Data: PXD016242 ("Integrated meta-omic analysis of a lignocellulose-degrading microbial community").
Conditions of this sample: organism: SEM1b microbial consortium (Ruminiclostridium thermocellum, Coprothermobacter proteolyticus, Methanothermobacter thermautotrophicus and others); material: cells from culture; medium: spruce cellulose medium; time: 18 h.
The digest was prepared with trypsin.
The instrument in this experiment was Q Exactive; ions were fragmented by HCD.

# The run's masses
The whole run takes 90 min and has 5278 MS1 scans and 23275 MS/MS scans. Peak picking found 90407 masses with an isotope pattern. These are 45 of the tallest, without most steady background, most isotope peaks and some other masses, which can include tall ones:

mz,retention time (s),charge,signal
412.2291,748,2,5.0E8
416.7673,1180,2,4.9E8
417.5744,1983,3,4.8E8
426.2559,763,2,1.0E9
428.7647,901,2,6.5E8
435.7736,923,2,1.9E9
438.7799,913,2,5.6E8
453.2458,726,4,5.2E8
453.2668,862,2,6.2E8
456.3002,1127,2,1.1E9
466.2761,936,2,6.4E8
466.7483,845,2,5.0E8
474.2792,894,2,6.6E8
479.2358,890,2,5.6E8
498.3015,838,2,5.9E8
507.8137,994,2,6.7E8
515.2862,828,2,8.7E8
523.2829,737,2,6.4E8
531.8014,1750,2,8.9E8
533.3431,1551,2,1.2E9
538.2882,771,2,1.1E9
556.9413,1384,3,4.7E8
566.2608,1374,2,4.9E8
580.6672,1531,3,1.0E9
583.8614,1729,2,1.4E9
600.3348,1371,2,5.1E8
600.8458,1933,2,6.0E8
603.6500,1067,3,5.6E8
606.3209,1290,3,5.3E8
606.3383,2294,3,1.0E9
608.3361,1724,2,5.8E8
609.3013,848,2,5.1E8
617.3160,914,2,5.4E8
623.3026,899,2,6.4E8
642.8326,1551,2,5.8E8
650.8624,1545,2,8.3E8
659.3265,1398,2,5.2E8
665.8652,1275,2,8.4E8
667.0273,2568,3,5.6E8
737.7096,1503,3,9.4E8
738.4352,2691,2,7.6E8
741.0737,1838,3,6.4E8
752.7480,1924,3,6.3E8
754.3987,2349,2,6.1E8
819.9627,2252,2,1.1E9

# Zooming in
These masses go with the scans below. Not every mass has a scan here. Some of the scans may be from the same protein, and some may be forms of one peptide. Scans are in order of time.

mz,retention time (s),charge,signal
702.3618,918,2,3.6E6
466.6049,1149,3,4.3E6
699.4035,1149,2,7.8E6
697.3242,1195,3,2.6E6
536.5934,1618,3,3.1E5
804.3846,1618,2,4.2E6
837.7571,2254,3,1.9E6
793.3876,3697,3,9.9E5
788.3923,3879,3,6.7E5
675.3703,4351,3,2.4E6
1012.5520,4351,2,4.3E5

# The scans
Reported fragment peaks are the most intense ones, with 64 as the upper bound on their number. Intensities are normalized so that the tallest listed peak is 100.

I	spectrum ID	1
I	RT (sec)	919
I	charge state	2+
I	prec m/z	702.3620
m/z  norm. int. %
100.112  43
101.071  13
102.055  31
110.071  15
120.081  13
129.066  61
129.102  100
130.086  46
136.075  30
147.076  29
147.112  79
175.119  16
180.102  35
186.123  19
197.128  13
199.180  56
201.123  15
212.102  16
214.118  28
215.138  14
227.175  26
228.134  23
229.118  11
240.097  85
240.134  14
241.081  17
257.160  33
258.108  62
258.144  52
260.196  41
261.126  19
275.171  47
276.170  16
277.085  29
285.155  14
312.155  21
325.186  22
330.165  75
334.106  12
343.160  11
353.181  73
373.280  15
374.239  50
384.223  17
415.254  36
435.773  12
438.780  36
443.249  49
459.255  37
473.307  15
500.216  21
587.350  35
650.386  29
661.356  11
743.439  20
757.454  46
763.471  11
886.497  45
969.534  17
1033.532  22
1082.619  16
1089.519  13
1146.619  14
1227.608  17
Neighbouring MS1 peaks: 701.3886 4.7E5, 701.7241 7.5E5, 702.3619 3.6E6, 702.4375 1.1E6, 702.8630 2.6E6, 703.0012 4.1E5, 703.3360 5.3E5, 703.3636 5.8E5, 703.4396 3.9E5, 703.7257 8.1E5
Leading candidate: EQLM(+15.99)EGINVVQK
Posterior probability: 0.99
Source protein: Beta sliding clamp (Cthe_2372, A3DHZ5, Acetivibrio thermocellus)
Fragment matches:
* 101.071 = imm Q
* 102.055 = a1
* 129.102 = y1-H2O
* 130.086 = y1-NH3
* 147.112 = y1
* 240.097 = b2-H2O
* 241.081 = b2-NH3
* 257.160 = y2-H2O
* 258.108 = b2
* 258.144 = y2-NH3
* 275.171 = y2
* 285.155 = int(GIN)
* 334.106 = int(M(+15.99)EG)
* 353.181 = b3-H2O
* 374.239 = y3
* 384.223 = int(GINV)
* 473.307 = y4
* 500.216 = b4-H2O
* 587.350 = y5
* 757.454 = y7
* 886.497 = y8
* 969.534 = y9-CH4SO
* 1033.532 = y9
* 1082.619 = y10-CH4SO
* 1146.619 = y10

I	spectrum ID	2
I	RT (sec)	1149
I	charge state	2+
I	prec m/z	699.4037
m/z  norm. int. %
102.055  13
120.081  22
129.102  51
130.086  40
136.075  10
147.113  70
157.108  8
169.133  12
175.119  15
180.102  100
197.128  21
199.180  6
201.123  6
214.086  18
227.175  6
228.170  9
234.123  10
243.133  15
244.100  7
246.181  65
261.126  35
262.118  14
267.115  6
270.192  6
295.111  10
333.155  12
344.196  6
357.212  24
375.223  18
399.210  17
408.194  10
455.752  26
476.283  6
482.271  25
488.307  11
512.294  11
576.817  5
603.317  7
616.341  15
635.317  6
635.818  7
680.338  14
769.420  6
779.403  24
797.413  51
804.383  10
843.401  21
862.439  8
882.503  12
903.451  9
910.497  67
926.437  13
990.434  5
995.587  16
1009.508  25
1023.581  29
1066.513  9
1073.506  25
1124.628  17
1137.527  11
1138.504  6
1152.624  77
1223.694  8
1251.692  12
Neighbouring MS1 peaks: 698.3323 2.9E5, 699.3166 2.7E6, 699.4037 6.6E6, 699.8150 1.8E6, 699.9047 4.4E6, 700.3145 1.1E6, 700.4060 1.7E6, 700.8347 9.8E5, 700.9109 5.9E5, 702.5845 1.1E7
Leading candidate: RLPDSEVLIEVK
Posterior probability: 0.99
Source protein: Beta sliding clamp (Cthe_2372, A3DHZ5, Acetivibrio thermocellus)
Fragment matches:
* 102.055 = imm E
* 129.102 = y1-H2O
* 130.086 = y1-NH3
* 147.113 = y1
* 199.180 = int(LI-CO)
* 227.175 = int(LI)
* 228.170 = y2-H2O
* 243.133 = int(IE)
* 246.181 = y2
* 270.192 = b2
* 357.212 = y3-H2O
* 375.223 = y3
* 399.210 = b7++
* 455.752 = b8++
* 482.271 = b4
* 488.307 = y4
* 512.294 = b9++
* 576.817 = b10++
* 680.338 = b6-H2O
* 769.420 = a7
* 779.403 = b7-H2O
* 797.413 = b7
* 882.503 = a8
* 910.497 = b8
* 995.587 = a9
* 1023.581 = b9
* 1124.628 = a10
* 1152.624 = b10
* 1223.694 = y11-H2O
* 1251.692 = b11

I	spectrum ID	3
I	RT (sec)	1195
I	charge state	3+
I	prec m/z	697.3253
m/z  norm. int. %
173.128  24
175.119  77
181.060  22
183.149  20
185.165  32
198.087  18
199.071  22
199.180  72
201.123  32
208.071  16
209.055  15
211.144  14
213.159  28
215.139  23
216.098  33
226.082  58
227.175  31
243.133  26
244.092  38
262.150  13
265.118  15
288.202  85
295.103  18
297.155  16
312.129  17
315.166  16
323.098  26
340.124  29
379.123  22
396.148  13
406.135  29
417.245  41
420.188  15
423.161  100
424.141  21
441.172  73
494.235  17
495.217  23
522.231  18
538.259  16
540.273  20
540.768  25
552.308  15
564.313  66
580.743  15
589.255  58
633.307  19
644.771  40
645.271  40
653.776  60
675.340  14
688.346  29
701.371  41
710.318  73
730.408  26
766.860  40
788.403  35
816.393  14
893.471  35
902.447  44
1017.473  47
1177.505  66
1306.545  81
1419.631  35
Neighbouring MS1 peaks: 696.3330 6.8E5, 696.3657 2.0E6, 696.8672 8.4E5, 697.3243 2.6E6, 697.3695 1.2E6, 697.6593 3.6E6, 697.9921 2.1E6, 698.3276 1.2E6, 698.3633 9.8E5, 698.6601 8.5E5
Leading candidate: ENNTVIIEC(+57.02)DNSHFELR
Posterior probability: 0.99
Source protein: Beta sliding clamp (Cthe_2372, A3DHZ5, Acetivibrio thermocellus)
Fragment matches:
* 173.128 = int(TV-CO)
* 175.119 = y1
* 185.165 = int(VI-CO)
* 199.180 = int(II-CO)
* 201.123 = int(TV)
* 213.159 = int(VI)
* 215.139 = int(IE-CO)
* 216.098 = a2
* 226.082 = b2-H2O
* 227.175 = int(II)
* 243.133 = int(IE)
* 244.092 = b2
* 288.202 = y2
* 297.155 = int(NTV-H2O)
* 315.166 = int(NTV)
* 340.124 = b3-H2O
* 417.245 = y3
* 441.172 = b4-H2O
* 564.313 = y4
* 580.743 = y9-NH3++
* 589.255 = y9++
* 644.771 = y10-H2O++
* 645.271 = y10-H2O++ 13C
* 653.776 = y10++
* 701.371 = y5
* 710.318 = y11++
* 766.860 = y12++
* 788.403 = y6
* 816.393 = y13++
* 902.447 = y7
* 1017.473 = y8
* 1177.505 = y9
* 1306.545 = y10
* 1419.631 = y11

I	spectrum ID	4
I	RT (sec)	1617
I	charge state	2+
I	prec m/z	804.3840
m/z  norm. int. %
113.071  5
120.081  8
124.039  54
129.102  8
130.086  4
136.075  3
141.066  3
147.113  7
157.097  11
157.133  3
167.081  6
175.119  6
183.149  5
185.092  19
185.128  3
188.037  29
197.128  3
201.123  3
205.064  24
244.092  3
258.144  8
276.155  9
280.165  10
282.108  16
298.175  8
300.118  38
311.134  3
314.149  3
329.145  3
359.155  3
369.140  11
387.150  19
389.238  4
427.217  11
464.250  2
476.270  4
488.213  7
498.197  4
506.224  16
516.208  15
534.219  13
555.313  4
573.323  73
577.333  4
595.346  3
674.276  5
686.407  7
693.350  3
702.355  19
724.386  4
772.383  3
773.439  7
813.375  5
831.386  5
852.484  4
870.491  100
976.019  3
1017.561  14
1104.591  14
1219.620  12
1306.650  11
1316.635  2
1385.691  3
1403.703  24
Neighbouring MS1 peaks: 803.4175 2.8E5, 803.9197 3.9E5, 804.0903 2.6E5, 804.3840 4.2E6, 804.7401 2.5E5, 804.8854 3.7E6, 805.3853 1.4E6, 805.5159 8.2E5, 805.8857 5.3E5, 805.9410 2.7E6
Leading candidate: GM(+15.99)PSDSFPSLPSIEK
Posterior probability: 0.99
Source protein: Beta sliding clamp (Cthe_2372, A3DHZ5, Acetivibrio thermocellus)
Fragment matches:
* 120.081 = imm F
* 129.102 = y1-H2O
* 130.086 = y1-NH3
* 141.066 = b2-CH4SO
* 147.113 = y1
* 157.097 = int(PS-CO)
* 167.081 = int(PS-H2O)
* 185.092 = int(PS)
* 201.123 = int(SL)
* 205.064 = b2
* 258.144 = y2-H2O
* 276.155 = y2
* 280.165 = int(PSL-H2O)
* 282.108 = int(PSD-H2O)
* 298.175 = int(PSL)
* 300.118 = int(PSD)
* 387.150 = int(PSDS)
* 389.238 = y3
* 427.217 = int(PSIE)
* 476.270 = y4
* 534.219 = int(PSDSF)
* 555.313 = y5-H2O
* 573.323 = y5
* 595.346 = int(PSLPSI)
* 674.276 = b7-CH4SO
* 686.407 = y6
* 693.350 = y13-H2O++
* 702.355 = y13++
* 772.383 = precursor-CH4SO++
* 773.439 = y7
* 852.484 = y8-H2O
* 870.491 = y8
* 1017.561 = y9
* 1104.591 = y10
* 1219.620 = y11
* 1306.650 = y12
* 1385.691 = y13-H2O
* 1403.703 = y13

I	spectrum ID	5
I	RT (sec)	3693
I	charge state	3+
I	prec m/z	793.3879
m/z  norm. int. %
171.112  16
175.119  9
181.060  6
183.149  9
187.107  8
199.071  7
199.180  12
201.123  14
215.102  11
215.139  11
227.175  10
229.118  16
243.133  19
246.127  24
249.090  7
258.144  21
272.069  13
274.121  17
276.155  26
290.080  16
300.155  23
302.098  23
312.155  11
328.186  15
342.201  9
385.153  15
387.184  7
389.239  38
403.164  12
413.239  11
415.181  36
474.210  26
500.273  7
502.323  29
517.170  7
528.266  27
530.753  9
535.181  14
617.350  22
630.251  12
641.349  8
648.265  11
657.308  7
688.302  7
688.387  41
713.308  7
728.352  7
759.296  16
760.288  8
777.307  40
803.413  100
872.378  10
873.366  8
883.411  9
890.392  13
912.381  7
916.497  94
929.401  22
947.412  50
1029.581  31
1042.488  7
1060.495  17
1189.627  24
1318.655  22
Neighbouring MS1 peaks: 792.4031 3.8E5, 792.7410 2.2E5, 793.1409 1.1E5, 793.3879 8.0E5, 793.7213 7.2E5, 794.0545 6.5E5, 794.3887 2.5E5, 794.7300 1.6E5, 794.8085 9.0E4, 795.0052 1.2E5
Leading candidate: M(+15.99)TGNDLELGIEC(+57.02)LIDADILEK
Posterior probability: 0.99
Source protein: Beta sliding clamp (Cthe_2372, A3DHZ5, Acetivibrio thermocellus)
Fragment matches:
* 171.112 = int(LG)
* 199.180 = int(LI-CO)
* 201.123 = int(DL-CO)
* 215.139 = int(LE-CO)
* 227.175 = int(LI)
* 229.118 = int(DL)
* 243.133 = int(LE)
* 246.127 = int(C(+57.02)L-CO)
* 249.090 = b2
* 258.144 = y2-H2O
* 272.069 = int(EC(+57.02)-H2O)
* 274.121 = int(C(+57.02)L)
* 276.155 = y2
* 290.080 = int(EC(+57.02))
* 300.155 = int(ELG)
* 302.098 = int(DAD)
* 342.201 = int(LID)
* 385.153 = int(IEC(+57.02)-H2O)
* 389.239 = y3
* 403.164 = int(IEC(+57.02))
* 413.239 = int(LELG)
* 415.181 = int(IDAD)
* 502.323 = y4
* 517.170 = b5-H2O
* 535.181 = b5
* 617.350 = y5
* 630.251 = b6-H2O
* 648.265 = b6
* 688.387 = y6
* 713.308 = b7-CH4SO
* 759.296 = b7-H2O
* 760.288 = b7-NH3
* 777.307 = b7
* 803.413 = y7
* 872.378 = b8-H2O
* 873.366 = b8-NH3
* 883.411 = b9-CH4SO
* 890.392 = b8
* 916.497 = y8
* 929.401 = b9-H2O
* 947.412 = b9
* 1029.581 = y9
* 1042.488 = b10-H2O
* 1060.495 = b10
* 1318.655 = y11

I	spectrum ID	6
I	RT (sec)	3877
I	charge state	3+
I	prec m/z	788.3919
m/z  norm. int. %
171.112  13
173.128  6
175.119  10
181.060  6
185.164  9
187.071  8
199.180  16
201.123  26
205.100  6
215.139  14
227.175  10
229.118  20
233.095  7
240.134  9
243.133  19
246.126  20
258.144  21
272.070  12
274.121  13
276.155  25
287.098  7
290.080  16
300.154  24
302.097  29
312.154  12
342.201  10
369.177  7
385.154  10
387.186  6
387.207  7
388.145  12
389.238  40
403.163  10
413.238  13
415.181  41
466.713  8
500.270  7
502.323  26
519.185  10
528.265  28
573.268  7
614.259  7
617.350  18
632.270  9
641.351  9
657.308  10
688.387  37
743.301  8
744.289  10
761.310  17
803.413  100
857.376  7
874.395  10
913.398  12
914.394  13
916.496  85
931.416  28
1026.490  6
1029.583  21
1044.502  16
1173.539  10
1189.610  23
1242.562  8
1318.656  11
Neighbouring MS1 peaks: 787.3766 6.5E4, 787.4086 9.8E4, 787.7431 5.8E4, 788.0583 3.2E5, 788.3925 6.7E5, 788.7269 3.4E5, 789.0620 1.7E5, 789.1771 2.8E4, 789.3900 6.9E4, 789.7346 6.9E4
Leading candidate: MTGNDLELGIEC(+57.02)LIDADILEK at M+1
Posterior probability: 0.99
Source protein: Beta sliding clamp (Cthe_2372, A3DHZ5, Acetivibrio thermocellus)
Fragment matches:
* 171.112 = int(LG)
* 187.071 = int(DA)
* 199.180 = int(LI-CO)
* 201.123 = int(DL-CO)
* 205.100 = a2
* 215.139 = int(LE-CO)
* 227.175 = int(LI)
* 229.118 = int(DL)
* 233.095 = b2
* 243.133 = int(LE)
* 246.126 = int(C(+57.02)L-CO)
* 258.144 = y2-H2O
* 272.070 = int(EC(+57.02)-H2O)
* 274.121 = int(C(+57.02)L)
* 276.155 = y2
* 287.098 = int(GND)
* 290.080 = int(EC(+57.02))
* 300.154 = int(ELG)
* 302.097 = int(DAD)
* 342.201 = int(LID)
* 385.154 = int(IEC(+57.02)-H2O)
* 387.207 = int(C(+57.02)LI)
* 388.145 = int(TGND)
* 389.238 = y3
* 403.163 = int(IEC(+57.02))
* 413.238 = int(LELG)
* 415.181 = int(IDAD)
* 502.323 = y4
* 519.185 = b5
* 614.259 = b6-H2O
* 617.350 = y5
* 632.270 = b6
* 688.387 = y6
* 743.301 = b7-H2O
* 744.289 = b7-NH3
* 761.310 = b7
* 803.413 = y7
* 857.376 = b8-NH3
* 874.395 = b8
* 913.398 = b9-H2O
* 914.394 = b9-NH3
* 916.496 = y8
* 931.416 = b9
* 1026.490 = b10-H2O
* 1029.583 = y9
* 1044.502 = b10
* 1173.539 = b11
* 1189.610 = y10
* 1318.656 = y11

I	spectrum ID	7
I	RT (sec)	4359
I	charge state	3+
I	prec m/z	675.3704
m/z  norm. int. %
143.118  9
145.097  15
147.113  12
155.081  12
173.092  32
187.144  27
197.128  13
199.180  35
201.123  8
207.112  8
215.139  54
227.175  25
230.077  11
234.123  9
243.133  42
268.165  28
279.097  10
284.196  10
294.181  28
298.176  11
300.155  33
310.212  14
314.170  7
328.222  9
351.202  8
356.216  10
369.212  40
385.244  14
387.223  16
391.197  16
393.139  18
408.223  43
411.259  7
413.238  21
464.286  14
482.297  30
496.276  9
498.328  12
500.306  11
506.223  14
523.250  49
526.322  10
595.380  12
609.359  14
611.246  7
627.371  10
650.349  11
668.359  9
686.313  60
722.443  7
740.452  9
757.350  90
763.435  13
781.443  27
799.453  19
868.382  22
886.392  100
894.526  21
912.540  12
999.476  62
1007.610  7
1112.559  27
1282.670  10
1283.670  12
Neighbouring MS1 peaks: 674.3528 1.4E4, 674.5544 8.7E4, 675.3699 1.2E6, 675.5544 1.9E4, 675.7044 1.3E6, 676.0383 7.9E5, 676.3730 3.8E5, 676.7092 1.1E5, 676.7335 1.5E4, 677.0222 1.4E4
Leading candidate: ATLTILEGILLEAYDNFK
Posterior probability: 0.99
Source protein: Beta sliding clamp (Cthe_2372, A3DHZ5, Acetivibrio thermocellus)
Fragment matches:
* 145.097 = a2
* 147.113 = y1
* 155.081 = b2-H2O
* 173.092 = b2
* 187.144 = int(TL-CO)
* 197.128 = int(TL-H2O)
* 199.180 = int(IL-CO)
* 215.139 = int(TL)
* 227.175 = int(IL)
* 230.077 = int(DN)
* 243.133 = int(LE)
* 268.165 = b3-H2O
* 279.097 = int(YD)
* 284.196 = int(GIL)
* 294.181 = y2
* 300.155 = int(LEG)
* 310.212 = int(LTI-H2O)
* 314.170 = int(LEA)
* 328.222 = int(LTI)
* 356.216 = int(ILE)
* 369.212 = b4-H2O
* 387.223 = b4
* 391.197 = y3-NH3
* 393.139 = int(YDN)
* 408.223 = y3
* 413.238 = int(ILEG)
* 482.297 = b5-H2O
* 500.306 = b5
* 506.223 = y4-NH3
* 523.250 = y4
* 595.380 = b6-H2O
* 686.313 = y5
* 757.350 = y6
* 781.443 = b8-H2O
* 799.453 = b8
* 868.382 = y7-H2O
* 886.392 = y7
* 894.526 = b9-H2O
* 912.540 = b9
* 999.476 = y8
* 1007.610 = b10-H2O
* 1112.559 = y9
* 1282.670 = y11
* 1283.670 = y11 13C

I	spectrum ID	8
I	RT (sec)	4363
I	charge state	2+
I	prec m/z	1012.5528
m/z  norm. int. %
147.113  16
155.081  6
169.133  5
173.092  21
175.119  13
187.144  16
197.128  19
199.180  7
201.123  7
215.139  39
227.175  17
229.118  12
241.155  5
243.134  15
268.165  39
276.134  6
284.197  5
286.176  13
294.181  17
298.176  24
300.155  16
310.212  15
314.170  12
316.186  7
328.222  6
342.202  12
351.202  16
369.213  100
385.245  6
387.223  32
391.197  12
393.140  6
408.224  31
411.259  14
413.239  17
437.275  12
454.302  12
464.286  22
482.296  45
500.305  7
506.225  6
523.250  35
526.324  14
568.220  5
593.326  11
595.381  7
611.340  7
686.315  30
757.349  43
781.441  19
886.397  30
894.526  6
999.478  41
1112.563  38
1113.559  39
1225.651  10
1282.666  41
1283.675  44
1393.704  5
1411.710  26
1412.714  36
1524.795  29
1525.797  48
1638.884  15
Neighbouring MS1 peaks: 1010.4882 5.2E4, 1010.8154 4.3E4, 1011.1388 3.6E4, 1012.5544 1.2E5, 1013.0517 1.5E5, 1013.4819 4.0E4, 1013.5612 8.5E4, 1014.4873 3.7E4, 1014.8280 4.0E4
Same neutral mass as scan 7, at another charge and at about the same time. Recurring here: that scan's y3, y4, y5, y6, y7, y8, y9 and y11.
Leading candidate: ATLTILEGILLEAYDNFK
Posterior probability: 0.99
Source protein: Beta sliding clamp (Cthe_2372, A3DHZ5, Acetivibrio thermocellus)
Fragment matches:
* 147.113 = y1
* 155.081 = b2-H2O
* 173.092 = b2
* 187.144 = int(TL-CO)
* 197.128 = int(TL-H2O)
* 199.180 = int(IL-CO)
* 215.139 = int(TL)
* 227.175 = int(IL)
* 243.134 = int(LE)
* 268.165 = b3-H2O
* 284.197 = int(GIL)
* 286.176 = b3
* 294.181 = y2
* 298.176 = int(TLT-H2O)
* 300.155 = int(LEG)
* 310.212 = int(LTI-H2O)
* 314.170 = int(LEA)
* 316.186 = int(TLT)
* 328.222 = int(LTI)
* 369.213 = b4-H2O
* 387.223 = b4
* 391.197 = y3-NH3
* 393.140 = int(YDN)
* 408.224 = y3
* 413.239 = int(ILEG)
* 482.296 = b5-H2O
* 500.305 = b5
* 506.225 = y4-NH3
* 523.250 = y4
* 595.381 = b6-H2O
* 686.315 = y5
* 757.349 = y6
* 781.441 = b8-H2O
* 886.397 = y7
* 894.526 = b9-H2O
* 999.478 = y8
* 1112.563 = y9
* 1113.559 = y9 13C
* 1225.651 = y10
* 1282.666 = y11
* 1283.675 = y11 13C
* 1393.704 = y12-H2O
* 1411.710 = y12
* 1412.714 = y12 13C
* 1524.795 = y13
* 1525.797 = y13 13C

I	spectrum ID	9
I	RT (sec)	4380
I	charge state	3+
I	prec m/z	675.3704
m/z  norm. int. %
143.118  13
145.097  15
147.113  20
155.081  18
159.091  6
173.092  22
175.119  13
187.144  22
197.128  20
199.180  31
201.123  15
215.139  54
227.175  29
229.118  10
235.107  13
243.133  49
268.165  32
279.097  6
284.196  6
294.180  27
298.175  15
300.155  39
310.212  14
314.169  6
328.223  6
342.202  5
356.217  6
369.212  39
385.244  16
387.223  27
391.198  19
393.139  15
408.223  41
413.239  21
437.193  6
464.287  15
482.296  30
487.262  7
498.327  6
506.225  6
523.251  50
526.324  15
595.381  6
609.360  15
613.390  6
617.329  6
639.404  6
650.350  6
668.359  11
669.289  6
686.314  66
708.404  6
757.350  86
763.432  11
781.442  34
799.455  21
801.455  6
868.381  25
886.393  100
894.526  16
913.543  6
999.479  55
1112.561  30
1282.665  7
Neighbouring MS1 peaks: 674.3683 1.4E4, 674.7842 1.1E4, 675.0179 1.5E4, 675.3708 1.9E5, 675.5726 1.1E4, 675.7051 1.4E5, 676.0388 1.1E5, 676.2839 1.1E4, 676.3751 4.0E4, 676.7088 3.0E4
Same precursor as scan 7 and at about the same time. Recurring here: that scan's y3, y4, y5, y6, y7, y8, y9 and y11.
Leading candidate: ATLTILEGILLEAYDNFK
Posterior probability: 0.99
Source protein: Beta sliding clamp (Cthe_2372, A3DHZ5, Acetivibrio thermocellus)
Fragment matches:
* 145.097 = a2
* 147.113 = y1
* 155.081 = b2-H2O
* 173.092 = b2
* 187.144 = int(TL-CO)
* 197.128 = int(TL-H2O)
* 199.180 = int(IL-CO)
* 215.139 = int(TL)
* 227.175 = int(IL)
* 235.107 = int(AY)
* 243.133 = int(LE)
* 268.165 = b3-H2O
* 279.097 = int(YD)
* 284.196 = int(GIL)
* 294.180 = y2
* 300.155 = int(LEG)
* 310.212 = int(LTI-H2O)
* 314.169 = int(LEA)
* 328.223 = int(LTI)
* 356.217 = int(ILE)
* 369.212 = b4-H2O
* 387.223 = b4
* 391.198 = y3-NH3
* 393.139 = int(YDN)
* 408.223 = y3
* 413.239 = int(ILEG)
* 482.296 = b5-H2O
* 506.225 = y4-NH3
* 523.251 = y4
* 595.381 = b6-H2O
* 613.390 = b6
* 669.289 = y5-NH3
* 686.314 = y5
* 757.350 = y6
* 781.442 = b8-H2O
* 799.455 = b8
* 868.381 = y7-H2O
* 886.393 = y7
* 894.526 = b9-H2O
* 999.479 = y8
* 1112.561 = y9
* 1282.665 = y11

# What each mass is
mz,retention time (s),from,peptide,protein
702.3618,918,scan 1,EQLM(+15.99)EGINVVQK,Beta sliding clamp (A3DHZ5)
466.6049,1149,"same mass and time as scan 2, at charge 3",RLPDSEVLIEVK,Beta sliding clamp (A3DHZ5)
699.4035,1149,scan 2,RLPDSEVLIEVK,Beta sliding clamp (A3DHZ5)
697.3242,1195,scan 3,ENNTVIIEC(+57.02)DNSHFELR,Beta sliding clamp (A3DHZ5)
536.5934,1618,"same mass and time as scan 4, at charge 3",GM(+15.99)PSDSFPSLPSIEK,Beta sliding clamp (A3DHZ5)
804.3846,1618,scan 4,GM(+15.99)PSDSFPSLPSIEK,Beta sliding clamp (A3DHZ5)
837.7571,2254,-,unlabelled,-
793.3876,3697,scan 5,M(+15.99)TGNDLELGIEC(+57.02)LIDADILEK,Beta sliding clamp (A3DHZ5)
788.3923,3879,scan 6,MTGNDLELGIEC(+57.02)LIDADILEK at M+1,Beta sliding clamp (A3DHZ5)
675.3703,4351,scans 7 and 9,ATLTILEGILLEAYDNFK,Beta sliding clamp (A3DHZ5)
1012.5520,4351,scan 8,ATLTILEGILLEAYDNFK,Beta sliding clamp (A3DHZ5)

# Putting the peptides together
- Scans 1, 2, 3, 4, 5, 6, 7, 8 and 9: 6 peptides of Beta sliding clamp (Cthe_2372, A3DHZ5, Acetivibrio thermocellus). These scans cover residues 8-19, 25-63 and 79-122 of its 366 residues.